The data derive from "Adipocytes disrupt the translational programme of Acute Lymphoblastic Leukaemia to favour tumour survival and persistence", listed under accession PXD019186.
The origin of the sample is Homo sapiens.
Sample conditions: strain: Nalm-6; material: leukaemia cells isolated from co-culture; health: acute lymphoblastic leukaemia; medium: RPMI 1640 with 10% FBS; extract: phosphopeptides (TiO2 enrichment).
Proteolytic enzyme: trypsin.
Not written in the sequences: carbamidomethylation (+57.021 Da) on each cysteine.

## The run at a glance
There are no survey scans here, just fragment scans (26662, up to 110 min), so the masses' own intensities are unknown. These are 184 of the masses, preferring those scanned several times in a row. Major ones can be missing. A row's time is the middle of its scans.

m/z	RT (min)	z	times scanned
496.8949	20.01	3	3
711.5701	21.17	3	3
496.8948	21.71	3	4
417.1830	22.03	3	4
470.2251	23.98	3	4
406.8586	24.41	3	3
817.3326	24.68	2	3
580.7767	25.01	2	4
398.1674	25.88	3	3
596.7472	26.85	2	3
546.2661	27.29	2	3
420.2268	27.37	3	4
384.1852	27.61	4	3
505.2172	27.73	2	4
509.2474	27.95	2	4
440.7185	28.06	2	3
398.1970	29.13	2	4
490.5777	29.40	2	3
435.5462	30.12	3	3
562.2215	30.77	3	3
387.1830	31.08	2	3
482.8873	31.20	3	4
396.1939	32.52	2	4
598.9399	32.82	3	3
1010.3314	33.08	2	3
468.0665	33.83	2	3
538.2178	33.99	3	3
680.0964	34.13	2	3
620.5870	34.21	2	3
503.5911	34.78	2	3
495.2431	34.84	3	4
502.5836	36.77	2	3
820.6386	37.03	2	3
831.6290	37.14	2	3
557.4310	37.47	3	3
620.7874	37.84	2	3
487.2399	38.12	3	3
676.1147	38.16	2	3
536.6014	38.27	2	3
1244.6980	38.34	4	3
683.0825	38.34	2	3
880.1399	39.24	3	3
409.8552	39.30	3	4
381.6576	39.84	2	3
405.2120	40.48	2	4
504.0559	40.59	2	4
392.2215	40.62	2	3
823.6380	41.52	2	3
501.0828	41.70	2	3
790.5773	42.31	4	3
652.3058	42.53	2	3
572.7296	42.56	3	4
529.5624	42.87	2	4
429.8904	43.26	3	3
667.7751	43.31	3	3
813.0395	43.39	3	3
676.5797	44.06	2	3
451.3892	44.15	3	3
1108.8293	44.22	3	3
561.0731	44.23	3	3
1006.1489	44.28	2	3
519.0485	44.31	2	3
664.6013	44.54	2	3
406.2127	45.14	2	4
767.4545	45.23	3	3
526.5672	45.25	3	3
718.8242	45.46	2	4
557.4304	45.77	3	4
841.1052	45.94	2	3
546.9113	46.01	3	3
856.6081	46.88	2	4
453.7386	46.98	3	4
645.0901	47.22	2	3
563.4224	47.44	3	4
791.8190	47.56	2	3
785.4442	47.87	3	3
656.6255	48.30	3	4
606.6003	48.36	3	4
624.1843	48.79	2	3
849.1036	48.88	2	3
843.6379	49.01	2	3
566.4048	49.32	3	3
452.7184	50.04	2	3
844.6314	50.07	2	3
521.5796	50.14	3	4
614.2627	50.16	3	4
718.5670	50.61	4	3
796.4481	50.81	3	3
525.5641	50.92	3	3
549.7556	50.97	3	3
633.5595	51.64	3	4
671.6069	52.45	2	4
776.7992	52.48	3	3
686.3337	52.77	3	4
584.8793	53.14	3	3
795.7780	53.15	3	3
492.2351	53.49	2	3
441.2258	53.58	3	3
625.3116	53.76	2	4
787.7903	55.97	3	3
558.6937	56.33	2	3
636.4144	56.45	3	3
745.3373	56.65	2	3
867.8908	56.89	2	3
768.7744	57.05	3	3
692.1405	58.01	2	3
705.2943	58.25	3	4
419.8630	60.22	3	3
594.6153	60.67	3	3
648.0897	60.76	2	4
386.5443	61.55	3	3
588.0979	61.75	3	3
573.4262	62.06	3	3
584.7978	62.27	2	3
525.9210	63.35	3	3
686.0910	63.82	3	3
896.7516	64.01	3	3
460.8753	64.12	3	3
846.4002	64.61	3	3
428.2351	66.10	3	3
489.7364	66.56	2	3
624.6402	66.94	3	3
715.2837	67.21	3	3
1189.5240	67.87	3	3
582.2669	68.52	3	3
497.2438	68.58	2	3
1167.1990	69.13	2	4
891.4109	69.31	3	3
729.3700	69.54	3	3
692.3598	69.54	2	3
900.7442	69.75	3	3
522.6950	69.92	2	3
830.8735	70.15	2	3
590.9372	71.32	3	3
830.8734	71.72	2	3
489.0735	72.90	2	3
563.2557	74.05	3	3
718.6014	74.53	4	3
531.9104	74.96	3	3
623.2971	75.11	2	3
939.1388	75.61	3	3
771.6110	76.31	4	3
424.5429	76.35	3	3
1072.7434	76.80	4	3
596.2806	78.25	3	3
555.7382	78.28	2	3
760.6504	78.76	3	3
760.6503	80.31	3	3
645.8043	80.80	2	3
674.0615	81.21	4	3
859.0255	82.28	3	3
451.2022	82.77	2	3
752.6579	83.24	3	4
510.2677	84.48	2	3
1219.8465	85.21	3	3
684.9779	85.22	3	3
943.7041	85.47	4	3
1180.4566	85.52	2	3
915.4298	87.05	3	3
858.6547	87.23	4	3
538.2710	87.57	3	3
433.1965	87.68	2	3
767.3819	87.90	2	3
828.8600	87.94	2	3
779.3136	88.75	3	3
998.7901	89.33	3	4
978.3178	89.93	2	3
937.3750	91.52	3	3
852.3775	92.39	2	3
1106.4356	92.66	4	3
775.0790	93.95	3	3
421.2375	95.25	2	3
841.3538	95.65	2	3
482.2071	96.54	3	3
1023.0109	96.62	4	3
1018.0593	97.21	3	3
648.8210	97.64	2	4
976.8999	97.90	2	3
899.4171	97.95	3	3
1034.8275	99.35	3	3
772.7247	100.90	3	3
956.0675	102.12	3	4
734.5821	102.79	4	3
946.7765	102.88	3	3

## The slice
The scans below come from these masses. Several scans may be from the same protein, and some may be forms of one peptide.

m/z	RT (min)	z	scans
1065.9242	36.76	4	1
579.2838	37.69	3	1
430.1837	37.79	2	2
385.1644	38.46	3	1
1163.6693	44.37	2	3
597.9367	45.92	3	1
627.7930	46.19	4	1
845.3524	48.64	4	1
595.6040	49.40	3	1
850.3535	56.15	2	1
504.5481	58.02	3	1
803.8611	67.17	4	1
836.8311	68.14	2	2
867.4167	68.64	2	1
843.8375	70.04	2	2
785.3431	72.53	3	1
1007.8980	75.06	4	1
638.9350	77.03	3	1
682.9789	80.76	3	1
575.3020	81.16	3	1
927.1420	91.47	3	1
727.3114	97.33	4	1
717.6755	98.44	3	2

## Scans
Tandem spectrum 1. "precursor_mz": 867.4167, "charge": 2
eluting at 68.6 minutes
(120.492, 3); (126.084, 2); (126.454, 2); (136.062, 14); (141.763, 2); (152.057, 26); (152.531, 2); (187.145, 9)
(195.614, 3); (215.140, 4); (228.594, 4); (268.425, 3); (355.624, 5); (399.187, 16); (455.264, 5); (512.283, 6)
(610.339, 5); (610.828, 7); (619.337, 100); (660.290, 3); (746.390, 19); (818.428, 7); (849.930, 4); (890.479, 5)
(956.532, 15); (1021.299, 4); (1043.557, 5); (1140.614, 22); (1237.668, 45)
Assigned peaks:
y4	455.264
y5 +G	512.283
y7 +PH	746.390
y9 +PL	956.532
y10 +S	1043.557
y11 +P	1140.614
y12 +P	1237.668
y12²⁺	619.337
b2 +TL	215.140
y12-H2O²⁺	610.339
y12-NH3²⁺	610.828
b4-H3PO4	399.187
a2	187.145
precursor-H3PO4²⁺	818.428
Rank 1: TLS(ph)DPPSPLPHGPPNK, 85%; alternatively T(ph)LSDPPSPLPHGPPNK, 15%
The peaks do not settle the modification site.

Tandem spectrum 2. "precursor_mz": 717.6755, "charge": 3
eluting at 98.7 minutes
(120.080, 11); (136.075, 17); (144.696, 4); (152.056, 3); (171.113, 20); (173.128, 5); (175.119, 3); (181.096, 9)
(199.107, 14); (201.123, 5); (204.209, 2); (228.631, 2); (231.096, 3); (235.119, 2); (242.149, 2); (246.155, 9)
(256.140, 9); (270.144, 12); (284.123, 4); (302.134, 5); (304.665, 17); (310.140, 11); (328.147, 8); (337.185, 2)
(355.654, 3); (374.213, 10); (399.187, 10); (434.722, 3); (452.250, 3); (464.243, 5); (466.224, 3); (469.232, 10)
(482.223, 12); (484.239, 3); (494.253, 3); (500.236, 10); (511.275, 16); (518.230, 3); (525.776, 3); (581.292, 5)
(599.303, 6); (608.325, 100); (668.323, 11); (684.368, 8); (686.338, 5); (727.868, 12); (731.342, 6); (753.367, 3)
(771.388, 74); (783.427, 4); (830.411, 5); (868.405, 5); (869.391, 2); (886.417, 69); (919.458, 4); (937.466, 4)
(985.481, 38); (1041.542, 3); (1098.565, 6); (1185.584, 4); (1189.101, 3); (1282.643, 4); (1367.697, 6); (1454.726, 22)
Assigned peaks:
y1 +R	175.119
y2 +A	246.155
y3 +Q	374.213
y4 +H	511.275
y4²⁺	256.140
y5 +P	608.325
y5²⁺	304.665
y6 +Y	771.388
y7 +D	886.417
y8 +V	985.481
y9 +L	1098.565
b2 +PT	199.107
b3 +E	328.147
b4 +A	399.187
b5 +T	500.236
b6 +V	599.303
b7 +S	686.338
y7-H2O	868.405
y7-NH3	869.391
y8-H2O²⁺	484.239
y12-H3PO4	1367.697
y13-H3PO4	1454.726
y13-H3PO4²⁺	727.868
b2-H2O	181.096
b3-H2O	310.140
b5-H2O	482.223
b6-H2O	581.292
b7-H2O	668.323
b13-H3PO4	1282.643
a2	171.113
int(TV-CO)	173.128
int(TV)	201.123
int(TE)	231.096
int(PH)	235.119
int(TEA-H2O)	284.123
int(TEA)	302.134
imm. Y	136.075
Rank 1: PTEATVSLS(ph)SLVDYPHQAR, 95%

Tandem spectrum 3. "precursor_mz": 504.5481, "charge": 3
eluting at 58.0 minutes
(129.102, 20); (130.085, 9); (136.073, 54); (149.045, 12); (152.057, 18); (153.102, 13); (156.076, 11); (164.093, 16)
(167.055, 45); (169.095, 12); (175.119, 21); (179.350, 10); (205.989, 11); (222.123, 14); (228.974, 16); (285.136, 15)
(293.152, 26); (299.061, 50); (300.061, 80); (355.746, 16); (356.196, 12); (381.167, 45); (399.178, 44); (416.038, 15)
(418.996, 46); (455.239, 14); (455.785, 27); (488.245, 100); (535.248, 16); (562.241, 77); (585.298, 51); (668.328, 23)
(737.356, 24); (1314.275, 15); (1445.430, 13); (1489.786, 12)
Assigned peaks:
y1 +R	175.119
y4 +PSE	488.245
y5 +P	585.298
y5²⁺	293.152
b2 +HF	285.136
b3 +N	399.178
b4 +Y	562.241
b3-H2O	381.167
imm. Y	136.073
Rank 1: HFNYPST(ph)PPSER, 80%; alternatively HFNYPS(ph)TPPSER, 20%
The peaks do not settle the modification site.

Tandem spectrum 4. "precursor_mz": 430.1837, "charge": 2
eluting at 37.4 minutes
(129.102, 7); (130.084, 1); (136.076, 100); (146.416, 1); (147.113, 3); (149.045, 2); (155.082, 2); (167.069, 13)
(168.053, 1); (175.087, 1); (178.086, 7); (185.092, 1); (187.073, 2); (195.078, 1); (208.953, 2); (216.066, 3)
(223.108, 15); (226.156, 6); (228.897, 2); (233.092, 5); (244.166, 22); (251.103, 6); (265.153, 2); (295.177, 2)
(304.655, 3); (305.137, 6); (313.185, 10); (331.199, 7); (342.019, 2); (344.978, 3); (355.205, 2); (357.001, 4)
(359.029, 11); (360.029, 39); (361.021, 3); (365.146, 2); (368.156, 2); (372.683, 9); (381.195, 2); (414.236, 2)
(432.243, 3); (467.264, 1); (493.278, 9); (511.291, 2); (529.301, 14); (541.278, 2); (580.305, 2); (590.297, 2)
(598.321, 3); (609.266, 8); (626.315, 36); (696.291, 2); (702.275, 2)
Assigned peaks:
y1 +K	147.113
y2 +P	244.166
y3 +S	331.199
y4 +T	432.243
y5 +P	529.301
y5²⁺	265.153
y6 +S(ph)	696.291
y1-H2O	129.102
y1-NH3	130.084
y2-H2O	226.156
y3-H2O	313.185
y4-H2O	414.236
y5-H2O	511.291
y6-H3PO4	598.321
b2-H3PO4	233.092
precursor-H3PO4²⁺	381.195
int(SP)	185.092
imm. Y	136.076
Rank 1: YS(ph)PTSPK, 95%

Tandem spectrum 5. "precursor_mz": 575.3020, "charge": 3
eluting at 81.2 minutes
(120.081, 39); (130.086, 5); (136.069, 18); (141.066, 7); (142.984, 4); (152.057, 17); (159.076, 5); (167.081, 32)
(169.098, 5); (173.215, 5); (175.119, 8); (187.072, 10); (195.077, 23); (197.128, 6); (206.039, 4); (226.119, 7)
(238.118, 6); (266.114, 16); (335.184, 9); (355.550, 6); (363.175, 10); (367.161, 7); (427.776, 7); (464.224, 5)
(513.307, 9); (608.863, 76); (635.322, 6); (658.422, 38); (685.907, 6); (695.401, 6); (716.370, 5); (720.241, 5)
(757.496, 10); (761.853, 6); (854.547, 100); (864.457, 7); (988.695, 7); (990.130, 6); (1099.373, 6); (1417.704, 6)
Assigned peaks:
y1 +R	175.119
y6	658.422
y7 +V	757.496
y8 +P	854.547
y8²⁺	427.776
y12²⁺	608.863
b2 +AS	159.076
y14-H3PO4²⁺	685.907
b2-H2O	141.066
b3-H2O	238.118
b8-H3PO4	635.322
int(PA)	169.098
int(PV)	197.128
int(PAG)	226.119
int(PAGH)	363.175
Rank 1: ASPAT(ph)PAGHPVSGLLLR, 90%; alternatively AS(ph)PATPAGHPVSGLLLR, 10%
The peaks do not settle the modification site.

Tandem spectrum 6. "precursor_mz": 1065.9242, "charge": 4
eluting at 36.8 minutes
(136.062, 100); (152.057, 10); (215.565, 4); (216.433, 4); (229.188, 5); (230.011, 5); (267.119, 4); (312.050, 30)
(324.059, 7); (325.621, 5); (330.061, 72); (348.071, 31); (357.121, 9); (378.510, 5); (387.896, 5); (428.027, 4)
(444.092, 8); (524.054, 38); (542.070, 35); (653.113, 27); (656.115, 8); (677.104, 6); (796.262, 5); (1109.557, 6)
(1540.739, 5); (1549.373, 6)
Assigned peaks: no ion series assigned
Rank 1: unassigned

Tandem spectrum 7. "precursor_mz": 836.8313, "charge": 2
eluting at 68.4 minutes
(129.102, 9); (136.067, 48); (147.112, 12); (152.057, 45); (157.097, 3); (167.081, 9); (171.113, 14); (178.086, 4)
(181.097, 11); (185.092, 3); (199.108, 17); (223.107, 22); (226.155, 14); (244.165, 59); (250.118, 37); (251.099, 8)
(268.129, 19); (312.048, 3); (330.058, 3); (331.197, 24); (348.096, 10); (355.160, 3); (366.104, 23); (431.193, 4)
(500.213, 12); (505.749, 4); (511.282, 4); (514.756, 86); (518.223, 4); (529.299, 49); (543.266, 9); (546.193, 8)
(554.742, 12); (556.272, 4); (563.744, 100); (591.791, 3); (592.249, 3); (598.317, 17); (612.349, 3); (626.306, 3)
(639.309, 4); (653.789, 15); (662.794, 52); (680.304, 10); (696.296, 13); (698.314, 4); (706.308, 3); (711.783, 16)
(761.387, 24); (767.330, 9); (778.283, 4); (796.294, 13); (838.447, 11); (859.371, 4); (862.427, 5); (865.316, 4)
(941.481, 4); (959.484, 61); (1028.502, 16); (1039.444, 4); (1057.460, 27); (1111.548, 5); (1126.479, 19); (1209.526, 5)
Compared with scan 4, the neutral mass is about 813.30 Da heavier. The peaks in common include scan 4's y1, y2, y3, y5 and y6.
Assigned peaks:
y1 +K	147.112
y2 +P	244.165
y3 +S	331.197
y5 +PT	529.299
y6 +S(ph)	696.296
y7 +Y	859.371
y9 +PT	1057.460
y12²⁺ +PTS(ph)	711.783
b2 +YS	251.099
y1-H2O	129.102
y2-H2O	226.155
y5-H2O	511.282
y6-H3PO4	598.317
y7-H3PO4	761.387
y8-H3PO4	862.427
y9-H3PO4	959.484
y9-H2O	1039.444
y10-H3PO4	1126.479
y10-H3PO4²⁺	563.744
y12-H3PO4²⁺	662.794
y13-H3PO4²⁺	706.308
b4-H2O	431.193
b5-H3PO4	518.223
b7-H2O	796.294
a2	223.107
int(SP-CO)	157.097
int(SP-H2O)	167.081
int(PT-CO)	171.113
int(PT-H2O)	181.097
int(SP)	185.092
int(PT)	199.108
int(PTS(ph)-H2O)	348.096
int(PTS(ph))	366.104
Rank 1: YSPTS(ph)PTYS(ph)PTSPK, 98%

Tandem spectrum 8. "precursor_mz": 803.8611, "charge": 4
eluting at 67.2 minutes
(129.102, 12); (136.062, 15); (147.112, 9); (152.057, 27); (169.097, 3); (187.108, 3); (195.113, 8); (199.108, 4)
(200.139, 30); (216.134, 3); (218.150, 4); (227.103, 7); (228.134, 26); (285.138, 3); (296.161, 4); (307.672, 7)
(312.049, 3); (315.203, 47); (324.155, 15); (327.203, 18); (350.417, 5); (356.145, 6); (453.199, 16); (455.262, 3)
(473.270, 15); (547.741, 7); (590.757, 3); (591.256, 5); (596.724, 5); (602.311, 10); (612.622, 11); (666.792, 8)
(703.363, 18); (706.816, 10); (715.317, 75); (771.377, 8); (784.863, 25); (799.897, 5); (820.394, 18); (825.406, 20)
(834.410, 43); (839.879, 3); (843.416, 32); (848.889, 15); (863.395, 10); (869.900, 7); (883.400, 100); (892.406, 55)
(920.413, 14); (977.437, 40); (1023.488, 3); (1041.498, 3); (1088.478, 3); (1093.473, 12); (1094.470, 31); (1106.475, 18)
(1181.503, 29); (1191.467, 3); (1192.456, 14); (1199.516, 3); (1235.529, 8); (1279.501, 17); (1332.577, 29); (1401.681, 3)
Assigned peaks:
y1 +K	147.112
y2 +A	218.150
y3 +P	315.203
y5 +GT	473.270
y6 +E	602.311
y7 +T	703.363
y8 +C	863.395
y9 +G	920.413
y10 +G	977.437
y11 +E	1106.475
y12 +E	1235.529
y13 +P	1332.577
y13²⁺	666.792
y14²⁺ +P	715.317
b2 +KS	216.134
b14²⁺	784.863
b16²⁺ +AG	848.889
b17²⁺ +S	892.406
y1-H2O	129.102
y2-H2O	200.139
y5-H2O	455.262
y5-H2O²⁺	228.134
y11-H2O	1088.478
b2-NH3	199.108
b16-H3PO4²⁺	799.897
b16-H2O²⁺	839.879
b17-H3PO4²⁺	843.416
b17-H2O²⁺	883.400
int(PA)	169.097
int(VS)	187.108
int(PP)	195.113
int(PE)	227.103
int(PPE)	324.155
int(PEE)	356.145
int(PPEE)	453.199
Rank 1: KSS(ph)FNVSDVARPEAAGSPPEEGGCTEGTPAK, 55%; alternatively KSSFNVS(ph)DVARPEAAGSPPEEGGCTEGTPAK, 40%
The peaks do not settle the modification site.

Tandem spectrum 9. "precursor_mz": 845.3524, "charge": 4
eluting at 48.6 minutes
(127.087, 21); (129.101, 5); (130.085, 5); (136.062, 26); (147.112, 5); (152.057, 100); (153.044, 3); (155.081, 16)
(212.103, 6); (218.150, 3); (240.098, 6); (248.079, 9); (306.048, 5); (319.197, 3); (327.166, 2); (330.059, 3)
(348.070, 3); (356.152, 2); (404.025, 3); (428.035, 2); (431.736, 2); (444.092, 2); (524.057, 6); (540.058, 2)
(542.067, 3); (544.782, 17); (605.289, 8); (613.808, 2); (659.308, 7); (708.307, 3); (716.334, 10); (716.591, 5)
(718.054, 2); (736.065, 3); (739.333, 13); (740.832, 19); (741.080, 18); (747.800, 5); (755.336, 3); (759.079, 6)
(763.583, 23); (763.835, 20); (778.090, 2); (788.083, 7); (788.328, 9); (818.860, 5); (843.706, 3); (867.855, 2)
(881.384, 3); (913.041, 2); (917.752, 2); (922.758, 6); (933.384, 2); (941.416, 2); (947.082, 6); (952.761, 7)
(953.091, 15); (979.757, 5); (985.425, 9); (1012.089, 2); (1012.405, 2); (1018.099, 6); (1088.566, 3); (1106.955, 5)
Assigned peaks:
y1 +K	147.112
y2 +A	218.150
y3 +T	319.197
y8²⁺	431.736
y10 +PE	1088.566
y10²⁺	544.782
b4	327.166
y1-H2O	129.101
y1-NH3	130.085
y12-H3PO4²⁺	659.308
b2-H2O	155.081
b3-H2O	212.103
Rank 1: ATGPPS(ph)QNSNIGTGRGSEGDCS(ph)PEDKNSVTAK, 15%; alternatively ATGPPSQNS(ph)NIGTGRGSEGDCS(ph)PEDKNSVTAK, 15%; alternatively ATGPPSQNSNIGTGRGS(ph)EGDCS(ph)PEDKNSVTAK, 10%; alternatively ATGPPSQNSNIGT(ph)GRGSEGDCS(ph)PEDKNSVTAK, 5%
The peaks do not settle the modification site.

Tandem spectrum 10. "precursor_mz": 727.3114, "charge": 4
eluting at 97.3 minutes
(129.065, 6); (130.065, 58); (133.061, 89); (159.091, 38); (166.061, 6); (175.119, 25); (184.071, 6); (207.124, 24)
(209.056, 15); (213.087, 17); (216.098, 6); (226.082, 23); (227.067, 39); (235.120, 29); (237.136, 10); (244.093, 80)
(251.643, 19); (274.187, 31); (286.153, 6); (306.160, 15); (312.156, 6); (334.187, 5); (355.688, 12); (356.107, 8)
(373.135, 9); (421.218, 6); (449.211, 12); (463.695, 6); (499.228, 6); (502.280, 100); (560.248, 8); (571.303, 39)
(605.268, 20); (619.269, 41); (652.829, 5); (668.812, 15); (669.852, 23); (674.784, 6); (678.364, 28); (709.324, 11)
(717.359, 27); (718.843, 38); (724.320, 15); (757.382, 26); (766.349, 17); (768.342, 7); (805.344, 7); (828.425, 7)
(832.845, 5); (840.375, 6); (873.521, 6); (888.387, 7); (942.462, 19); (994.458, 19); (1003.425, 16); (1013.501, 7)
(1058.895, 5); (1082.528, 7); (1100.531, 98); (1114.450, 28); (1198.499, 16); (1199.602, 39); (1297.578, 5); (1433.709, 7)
Assigned peaks:
y1 +R	175.119
y2 +M	306.160
y4 +PV	502.280
y4²⁺	251.643
y7²⁺ +AWS(ph)	463.695
y10 +SAN	1198.499
y11 +V	1297.578
y13²⁺ +PH	766.349
y22³⁺	888.387
b2 +DQ	244.093
b3 +E	373.135
y5-H3PO4	571.303
y5-H3PO4²⁺	286.153
y6-H3PO4	757.382
y7-H3PO4	828.425
y8-H3PO4	942.462
y9-H3PO4	1013.501
y10-H3PO4	1100.531
y11-H3PO4	1199.602
y13-H3PO4	1433.709
y13-H3PO4²⁺	717.359
y17-H3PO4²⁺	994.458
b2-H2O	226.082
b2-NH3	227.067
b3-NH3	356.107
a2	216.098
int(PH-CO)	207.124
int(PD)	213.087
int(PH)	235.120
int(VH)	237.136
int(PDV)	312.156
int(PHV)	334.187
int(PHVS)	421.218
imm. W	159.091
Rank 1: DQEPDVHYDFEPHVSANAWS(ph)PVMR, 99%

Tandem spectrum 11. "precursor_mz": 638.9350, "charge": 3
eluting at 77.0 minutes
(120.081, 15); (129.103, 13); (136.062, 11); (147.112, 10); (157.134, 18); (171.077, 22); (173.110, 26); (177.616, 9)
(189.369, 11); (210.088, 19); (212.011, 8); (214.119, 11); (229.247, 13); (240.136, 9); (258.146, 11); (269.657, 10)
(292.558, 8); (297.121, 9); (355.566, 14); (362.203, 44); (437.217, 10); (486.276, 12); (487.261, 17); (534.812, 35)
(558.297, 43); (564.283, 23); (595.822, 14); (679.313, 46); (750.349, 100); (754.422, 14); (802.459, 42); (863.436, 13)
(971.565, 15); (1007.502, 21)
Assigned peaks:
y1 +K	147.112
y3 +SQ	362.203
y5 +AM	564.283
y6 +D	679.313
y7 +A	750.349
y8 +L	863.436
y10 +GS	1007.502
y1-H2O	129.103
y2-NH3	258.146
b3-H2O	297.121
Rank 1: EANNGSS(ph)PAGSLADAMSQK, 70%; alternatively EANNGS(ph)SPAGSLADAMSQK, 20%
The peaks do not settle the modification site.

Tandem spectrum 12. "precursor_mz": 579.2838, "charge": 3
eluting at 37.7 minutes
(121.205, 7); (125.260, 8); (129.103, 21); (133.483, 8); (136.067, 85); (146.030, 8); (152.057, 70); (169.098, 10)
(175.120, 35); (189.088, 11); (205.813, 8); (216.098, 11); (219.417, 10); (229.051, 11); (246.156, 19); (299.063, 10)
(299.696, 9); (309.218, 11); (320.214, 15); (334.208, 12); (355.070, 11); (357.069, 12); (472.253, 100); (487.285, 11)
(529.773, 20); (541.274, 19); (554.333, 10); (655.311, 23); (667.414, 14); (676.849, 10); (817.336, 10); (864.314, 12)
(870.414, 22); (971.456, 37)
Assigned peaks:
y1 +R	175.120
y2 +A	246.156
y4 +PE	472.253
b2²⁺ +KK	129.103
b5 +EPA	554.333
b6 +I	667.414
b6²⁺	334.208
y5-H3PO4	541.274
y6-H3PO4	655.311
y8-H3PO4	870.414
y9-H3PO4	971.456
int(PA)	169.098
int(TS)	189.088
int(SQ)	216.098
Rank 1: KKEPAITSQNS(ph)PEAR, 99%

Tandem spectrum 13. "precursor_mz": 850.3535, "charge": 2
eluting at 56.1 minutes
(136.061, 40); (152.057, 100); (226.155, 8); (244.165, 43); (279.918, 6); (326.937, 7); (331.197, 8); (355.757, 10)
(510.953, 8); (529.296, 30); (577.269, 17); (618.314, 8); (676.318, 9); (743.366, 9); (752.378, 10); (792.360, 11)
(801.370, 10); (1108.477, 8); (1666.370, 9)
Compared with scan 4, this peptide measures about 840.34 Da heavier. Shared peaks include that scan's y2, y3 and y5.
Assigned peaks:
y2 +PK	244.165
y3 +S	331.197
y5 +PT	529.296
y2-H2O	226.155
y10-H3PO4²⁺	577.269
y12-H3PO4²⁺	676.318
b7-H3PO4	743.366
precursor-H3PO4²⁺	801.370
Rank 1: YSPTS(ph)PKYS(ph)PTSPK, 75%; alternatively YSPTS(ph)PKY(ph)SPTSPK, 5%
The peaks do not settle the modification site.

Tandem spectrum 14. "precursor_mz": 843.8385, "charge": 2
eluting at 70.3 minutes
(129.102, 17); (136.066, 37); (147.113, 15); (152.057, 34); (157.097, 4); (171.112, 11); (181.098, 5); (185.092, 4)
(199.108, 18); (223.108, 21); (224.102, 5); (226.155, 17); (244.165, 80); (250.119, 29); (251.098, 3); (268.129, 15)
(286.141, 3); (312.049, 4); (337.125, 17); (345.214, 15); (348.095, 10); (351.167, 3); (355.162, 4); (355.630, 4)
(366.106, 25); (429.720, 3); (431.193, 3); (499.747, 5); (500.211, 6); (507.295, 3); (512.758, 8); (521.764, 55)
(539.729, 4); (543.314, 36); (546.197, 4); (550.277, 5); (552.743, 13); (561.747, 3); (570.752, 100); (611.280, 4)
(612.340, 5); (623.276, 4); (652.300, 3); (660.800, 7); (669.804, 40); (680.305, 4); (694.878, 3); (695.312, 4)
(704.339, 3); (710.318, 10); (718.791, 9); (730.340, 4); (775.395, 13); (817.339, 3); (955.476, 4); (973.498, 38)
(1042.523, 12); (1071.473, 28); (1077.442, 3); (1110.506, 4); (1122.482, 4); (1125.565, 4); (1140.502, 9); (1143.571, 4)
Assigned peaks:
y1 +K	147.113
y2 +P	244.165
y3 +T	345.214
y5 +PT	543.314
y6 +S(ph)	710.318
y9 +PTY	1071.473
y12²⁺ +PTS(ph)	718.791
y1-H2O	129.102
y2-H2O	226.155
y6-H3PO4	612.340
y7-H3PO4	775.395
y9-H3PO4	973.498
y10-H3PO4	1140.502
y10-H3PO4²⁺	570.752
y12-H3PO4²⁺	669.804
b4-H2O	431.193
a2	223.108
int(SP-CO)	157.097
int(PT-CO)	171.112
int(PT-H2O)	181.098
int(SP)	185.092
int(PT)	199.108
int(SPT-H2O)	268.129
int(SPT)	286.141
int(PTS(ph)-H2O)	348.095
int(PTS(ph))	366.106
Rank 1: YSPTS(ph)PTYS(ph)PTTPK, 95%

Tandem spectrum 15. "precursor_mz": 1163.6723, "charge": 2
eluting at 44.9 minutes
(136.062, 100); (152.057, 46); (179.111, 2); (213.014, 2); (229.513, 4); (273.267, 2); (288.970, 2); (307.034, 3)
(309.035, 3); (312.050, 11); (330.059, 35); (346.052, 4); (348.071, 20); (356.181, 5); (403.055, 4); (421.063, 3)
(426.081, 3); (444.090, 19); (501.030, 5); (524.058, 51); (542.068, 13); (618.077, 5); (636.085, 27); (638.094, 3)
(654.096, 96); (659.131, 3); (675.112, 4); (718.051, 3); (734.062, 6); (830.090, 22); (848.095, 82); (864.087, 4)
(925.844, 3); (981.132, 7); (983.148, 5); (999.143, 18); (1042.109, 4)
Assigned peaks: no ion series assigned
Rank 1: no peptide assigned

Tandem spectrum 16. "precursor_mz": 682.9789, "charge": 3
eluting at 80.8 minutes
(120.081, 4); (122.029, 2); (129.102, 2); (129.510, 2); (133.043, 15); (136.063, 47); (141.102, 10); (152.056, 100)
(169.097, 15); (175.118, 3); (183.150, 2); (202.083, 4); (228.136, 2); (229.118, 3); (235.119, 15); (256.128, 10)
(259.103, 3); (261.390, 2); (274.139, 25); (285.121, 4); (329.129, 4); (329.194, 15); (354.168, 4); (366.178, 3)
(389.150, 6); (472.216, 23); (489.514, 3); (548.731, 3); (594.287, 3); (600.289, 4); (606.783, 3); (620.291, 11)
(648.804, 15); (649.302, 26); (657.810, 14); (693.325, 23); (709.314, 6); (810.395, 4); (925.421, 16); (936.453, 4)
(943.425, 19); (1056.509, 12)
Assigned peaks:
y3 +PAS	274.139
b2 +HP	235.119
b5 +HDI	600.289
b8 +IDD	943.425
b8²⁺	472.216
b9 +I	1056.509
b12²⁺ +NSG	657.810
b13²⁺ +A	693.325
y3-H2O	256.128
b3-H2O	354.168
b7-H2O	810.395
b8-H2O	925.421
b11-H2O²⁺	620.291
b12-H2O²⁺	648.804
int(PA-CO)	141.102
int(PA)	169.097
int(NS)	202.083
int(IN)	228.136
int(DI)	229.118
int(NSG)	259.103
int(CPA)	329.129
int(HDI)	366.178
int(VEC)	389.150
imm. C(cam)	133.043
Rank 1: HPHDIIDDINSGAVECPAS, 90%

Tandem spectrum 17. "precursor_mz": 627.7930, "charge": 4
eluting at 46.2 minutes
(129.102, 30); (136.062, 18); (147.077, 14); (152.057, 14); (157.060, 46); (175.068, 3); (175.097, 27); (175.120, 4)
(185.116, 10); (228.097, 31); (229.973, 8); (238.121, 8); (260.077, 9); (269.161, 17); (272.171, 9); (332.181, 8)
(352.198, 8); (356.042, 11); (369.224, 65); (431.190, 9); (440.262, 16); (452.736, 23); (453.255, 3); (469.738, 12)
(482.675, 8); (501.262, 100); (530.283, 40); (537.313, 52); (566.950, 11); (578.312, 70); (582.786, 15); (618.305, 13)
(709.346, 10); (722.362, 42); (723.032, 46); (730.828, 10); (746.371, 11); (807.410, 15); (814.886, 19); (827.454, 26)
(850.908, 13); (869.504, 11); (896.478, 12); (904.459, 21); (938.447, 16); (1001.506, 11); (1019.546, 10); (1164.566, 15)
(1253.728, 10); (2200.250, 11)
Assigned peaks:
y1 +R	175.120
y2 +P	272.171
y3 +P	369.224
y3²⁺	185.116
y4 +A	440.262
y5 +P	537.313
y5²⁺	269.161
y3-NH3	352.198
y7-H3PO4²⁺	332.181
y9-H3PO4	807.410
y10-H3PO4	904.459
y10-H3PO4²⁺	452.736
y11-H3PO4²⁺	501.262
y18-NH3²⁺	938.447
b2-H2O	157.060
b3-H2O	228.097
a2	147.077
Rank 1: SSAPADSERGPKPEPPGSGS(ph)PAPPR, 85%

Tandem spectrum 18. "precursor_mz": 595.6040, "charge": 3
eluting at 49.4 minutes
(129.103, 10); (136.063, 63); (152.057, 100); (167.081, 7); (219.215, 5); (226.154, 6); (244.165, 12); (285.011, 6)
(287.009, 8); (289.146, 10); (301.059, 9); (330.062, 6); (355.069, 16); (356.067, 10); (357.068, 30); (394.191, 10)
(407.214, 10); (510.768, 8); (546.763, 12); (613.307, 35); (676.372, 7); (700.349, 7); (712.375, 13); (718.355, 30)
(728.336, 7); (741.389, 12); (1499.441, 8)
Assigned peaks:
y2 +PK	244.165
y6	718.355
b6	613.307
b7 +V	712.375
b8²⁺ +T	407.214
y1-H2O	129.103
y2-H2O	226.154
y6-H2O	700.349
y7-H3PO4²⁺	394.191
Rank 1: RPGNSTVTSS(ph)PPVT(ph)PK, 85%; alternatively RPGNSTVTS(ph)SPPVT(ph)PK, 5%
The peaks do not settle the modification site.

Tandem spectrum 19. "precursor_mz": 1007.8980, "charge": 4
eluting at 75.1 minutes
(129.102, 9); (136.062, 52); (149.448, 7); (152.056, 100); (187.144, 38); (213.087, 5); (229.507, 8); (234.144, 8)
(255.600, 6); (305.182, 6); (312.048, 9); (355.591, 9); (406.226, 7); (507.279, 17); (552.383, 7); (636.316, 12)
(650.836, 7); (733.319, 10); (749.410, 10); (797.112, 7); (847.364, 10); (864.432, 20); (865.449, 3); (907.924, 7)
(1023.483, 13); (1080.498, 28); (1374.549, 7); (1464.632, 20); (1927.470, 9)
Assigned peaks:
y2 +SK	234.144
y3 +A	305.182
y4 +T	406.226
y5 +T	507.279
y6 +E	636.316
y7 +L	749.410
y8 +D	864.432
y10 +DT	1080.498
b9	1023.483
y1-H2O	129.102
y14-H3PO4	1464.632
a2	187.144
Rank 1: TINNQHSVES(ph)QDNDQPDYDSVAS(ph)DEDTDLETTASK, 35%; alternatively TINNQHSVESQDNDQPDYDS(ph)VAS(ph)DEDTDLETTASK, 20%; alternatively TINNQHSVESQDNDQPDY(ph)DSVAS(ph)DEDTDLETTASK, 20%
The peaks do not settle the modification site.

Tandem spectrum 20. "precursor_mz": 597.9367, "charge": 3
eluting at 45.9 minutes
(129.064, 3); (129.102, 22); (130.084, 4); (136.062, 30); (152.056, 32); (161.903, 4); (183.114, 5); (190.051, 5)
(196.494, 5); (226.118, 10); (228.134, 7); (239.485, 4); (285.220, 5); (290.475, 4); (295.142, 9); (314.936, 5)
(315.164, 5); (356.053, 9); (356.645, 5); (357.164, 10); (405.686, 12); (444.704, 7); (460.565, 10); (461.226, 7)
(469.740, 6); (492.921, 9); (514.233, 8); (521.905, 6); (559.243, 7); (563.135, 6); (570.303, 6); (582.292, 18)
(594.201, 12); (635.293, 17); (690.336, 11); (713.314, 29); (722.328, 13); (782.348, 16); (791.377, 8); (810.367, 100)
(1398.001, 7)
Assigned peaks:
y4	559.243
y6 +PG	713.314
y6²⁺	357.164
y7 +P	810.367
y7²⁺	405.686
y8²⁺ +K	469.740
y10²⁺ +PQ	582.292
b2 +IN	228.134
b3 +S	315.164
y8-NH3²⁺	461.226
y12-H3PO4²⁺	690.336
int(PQ)	226.118
Rank 1: INSFS(ph)PQKPPGHCSR, 98%

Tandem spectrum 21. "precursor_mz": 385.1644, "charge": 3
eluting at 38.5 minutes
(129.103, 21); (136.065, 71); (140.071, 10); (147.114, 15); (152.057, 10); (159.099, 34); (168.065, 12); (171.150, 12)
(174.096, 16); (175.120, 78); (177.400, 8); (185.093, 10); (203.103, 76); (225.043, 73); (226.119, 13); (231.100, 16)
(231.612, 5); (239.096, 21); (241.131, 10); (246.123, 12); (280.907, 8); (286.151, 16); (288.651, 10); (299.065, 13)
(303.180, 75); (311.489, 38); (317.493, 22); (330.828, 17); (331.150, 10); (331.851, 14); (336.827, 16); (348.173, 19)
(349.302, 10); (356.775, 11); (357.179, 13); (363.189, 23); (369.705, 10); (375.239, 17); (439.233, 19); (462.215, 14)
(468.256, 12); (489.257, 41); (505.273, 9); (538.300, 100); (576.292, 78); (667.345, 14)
Assigned peaks:
y1 +R	175.120
y2 +Q	303.180
y3 +W	489.257
y4 +S	576.292
y4²⁺	288.651
y5²⁺ +H	357.179
y2-NH3	286.151
y5-H2O²⁺	348.173
Rank 1: ST(ph)TAHSWQR, 40%; alternatively S(ph)TTAHSWQR, 35%; alternatively STT(ph)AHSWQR, 20%
The peaks do not settle the modification site.

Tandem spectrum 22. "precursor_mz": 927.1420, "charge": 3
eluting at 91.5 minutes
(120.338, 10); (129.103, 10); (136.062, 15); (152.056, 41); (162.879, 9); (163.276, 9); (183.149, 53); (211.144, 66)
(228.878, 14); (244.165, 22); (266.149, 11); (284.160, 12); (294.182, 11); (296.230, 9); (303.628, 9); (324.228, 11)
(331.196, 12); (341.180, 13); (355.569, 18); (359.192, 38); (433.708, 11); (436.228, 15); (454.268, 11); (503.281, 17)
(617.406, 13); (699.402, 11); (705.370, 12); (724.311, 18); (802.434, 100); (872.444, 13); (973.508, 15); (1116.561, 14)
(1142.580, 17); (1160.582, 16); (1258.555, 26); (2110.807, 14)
Assigned peaks:
y2 +PK	244.165
y3 +S	331.196
y5 +AT	503.281
y7 +TT	705.370
y8 +P	802.434
y12	1258.555
b7	699.402
y1-H2O	129.103
y9-H3PO4²⁺	436.228
y12-H3PO4	1160.582
b3-H2O	284.160
b5-H2O	454.268
int(PLI)	324.228
int(STVA)	359.192
Rank 1: ISTVAVQSVNAGAPLITSTS(ph)PTTATSPK, 80%

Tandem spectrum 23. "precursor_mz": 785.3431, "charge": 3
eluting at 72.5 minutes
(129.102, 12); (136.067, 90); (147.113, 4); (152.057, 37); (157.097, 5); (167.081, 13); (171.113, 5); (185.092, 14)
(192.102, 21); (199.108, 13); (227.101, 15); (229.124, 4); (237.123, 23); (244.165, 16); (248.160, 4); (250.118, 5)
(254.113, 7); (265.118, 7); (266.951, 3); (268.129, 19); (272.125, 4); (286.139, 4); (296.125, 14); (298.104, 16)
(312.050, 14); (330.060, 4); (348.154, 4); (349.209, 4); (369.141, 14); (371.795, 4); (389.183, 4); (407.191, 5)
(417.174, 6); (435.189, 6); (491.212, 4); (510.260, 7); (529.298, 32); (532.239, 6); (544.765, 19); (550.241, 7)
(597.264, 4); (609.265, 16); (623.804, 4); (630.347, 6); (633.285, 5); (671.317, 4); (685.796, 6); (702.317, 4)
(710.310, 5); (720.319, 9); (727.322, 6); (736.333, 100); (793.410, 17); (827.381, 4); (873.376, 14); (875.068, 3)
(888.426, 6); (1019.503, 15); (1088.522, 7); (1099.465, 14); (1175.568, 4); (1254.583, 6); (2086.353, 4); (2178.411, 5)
Assigned peaks:
y1 +K	147.113
y2 +P	244.165
y5 +PTS	529.298
y6 +T	630.347
y7 +Y	793.410
y9 +PE	1019.503
y9²⁺	510.260
y12²⁺ +PSS(ph)	685.796
b2 +YT	265.118
y1-H2O	129.102
y3-H2O²⁺	157.097
y10-H3PO4	1088.522
y10-H3PO4²⁺	544.765
y11-H3PO4	1175.568
b5-H2O	532.239
a2	237.123
int(SPS-H2O)	254.113
int(PTS-H2O)	268.129
int(SPS)	272.125
int(PTS)	286.139
int(PSY)	348.154
int(SPSY)	435.189
int(PEYT)	491.212
int(PTSPSY)	633.285
Rank 1: YTPTSPSYSPSS(ph)PEYTPTSPK, 95%

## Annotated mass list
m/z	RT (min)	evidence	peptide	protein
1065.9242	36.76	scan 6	unknown	-
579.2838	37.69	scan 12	KKEPAITSQNS(ph)PEAR	TCEA1
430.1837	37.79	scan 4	YS(ph)PTSPK	POLR2A
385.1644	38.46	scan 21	ST(ph)TAHSWQR (site uncertain)	GPATCH8
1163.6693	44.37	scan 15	unknown	-
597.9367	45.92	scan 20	INSFS(ph)PQKPPGHCSR	BRIP1
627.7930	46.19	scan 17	SSAPADSERGPKPEPPGSGS(ph)PAPPR	GPATCH8
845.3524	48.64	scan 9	ATGPPS(ph)QNSNIGTGRGSEGDCS(ph)PEDKNSVTAK (only a guess)	GPATCH8, if the peptide is right
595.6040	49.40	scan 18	RPGNSTVTSS(ph)PPVT(ph)PK (site uncertain)	TICRR
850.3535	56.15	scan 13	YSPTS(ph)PKYS(ph)PTSPK (site uncertain)	POLR2A
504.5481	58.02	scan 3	HFNYPST(ph)PPSER (site uncertain)	BRIP1
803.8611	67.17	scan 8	KSS(ph)FNVSDVARPEAAGSPPEEGGCTEGTPAK (site uncertain)	ARHGAP45
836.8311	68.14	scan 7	YSPTS(ph)PTYS(ph)PTSPK	POLR2A
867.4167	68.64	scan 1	TLS(ph)DPPSPLPHGPPNK (site uncertain)	ASAP1
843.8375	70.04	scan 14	YSPTS(ph)PTYS(ph)PTTPK	POLR2A
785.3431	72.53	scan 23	YTPTSPSYSPSS(ph)PEYTPTSPK	POLR2A
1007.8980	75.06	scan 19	TINNQHSVES(ph)QDNDQPDYDSVAS(ph)DEDTDLETTASK (only a guess)	GIT2, if the peptide is right
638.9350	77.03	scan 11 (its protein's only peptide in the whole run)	EANNGSS(ph)PAGSLADAMSQK (site uncertain)	STAT5B (rests on one peptide)
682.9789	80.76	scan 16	HPHDIIDDINSGAVECPAS	RPL12
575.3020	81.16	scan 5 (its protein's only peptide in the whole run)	ASPAT(ph)PAGHPVSGLLLR (site uncertain)	FBRSL1 (rests on one peptide)
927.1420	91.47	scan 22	ISTVAVQSVNAGAPLITSTS(ph)PTTATSPK (uncertain)	ELF2, if the peptide is right
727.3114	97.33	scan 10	DQEPDVHYDFEPHVSANAWS(ph)PVMR	ARHGAP45
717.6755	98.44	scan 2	PTEATVSLS(ph)SLVDYPHQAR	ARHGAP45

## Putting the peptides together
- Scans 2, 8 and 10: 3 peptides of Rho GTPase-activating protein 45 (ARHGAP45, Q92619). These scans cover residues 550-573, 576-606 and 943-961 of its 1136 residues.
- Scans 3 and 20: 2 peptides of Fanconi anemia group J protein (BRIP1, Q9BX63). These scans cover residues 107-118 and 202-216 of its 1249 residues.
- Scans 4, 7, 13, 14 and 23: 5 peptides of DNA-directed RNA polymerase II subunit RPB1 (POLR2A, P24928). These scans cover residues 1839-1887 and 1909-1922 of its 1970 residues.
- Scans 17 and 21: 2 peptides of G patch domain-containing protein 8 (GPATCH8, Q9UKJ3). These scans cover residues 721-745 and 976-984 of its 1502 residues. Scan 9 may belong here too.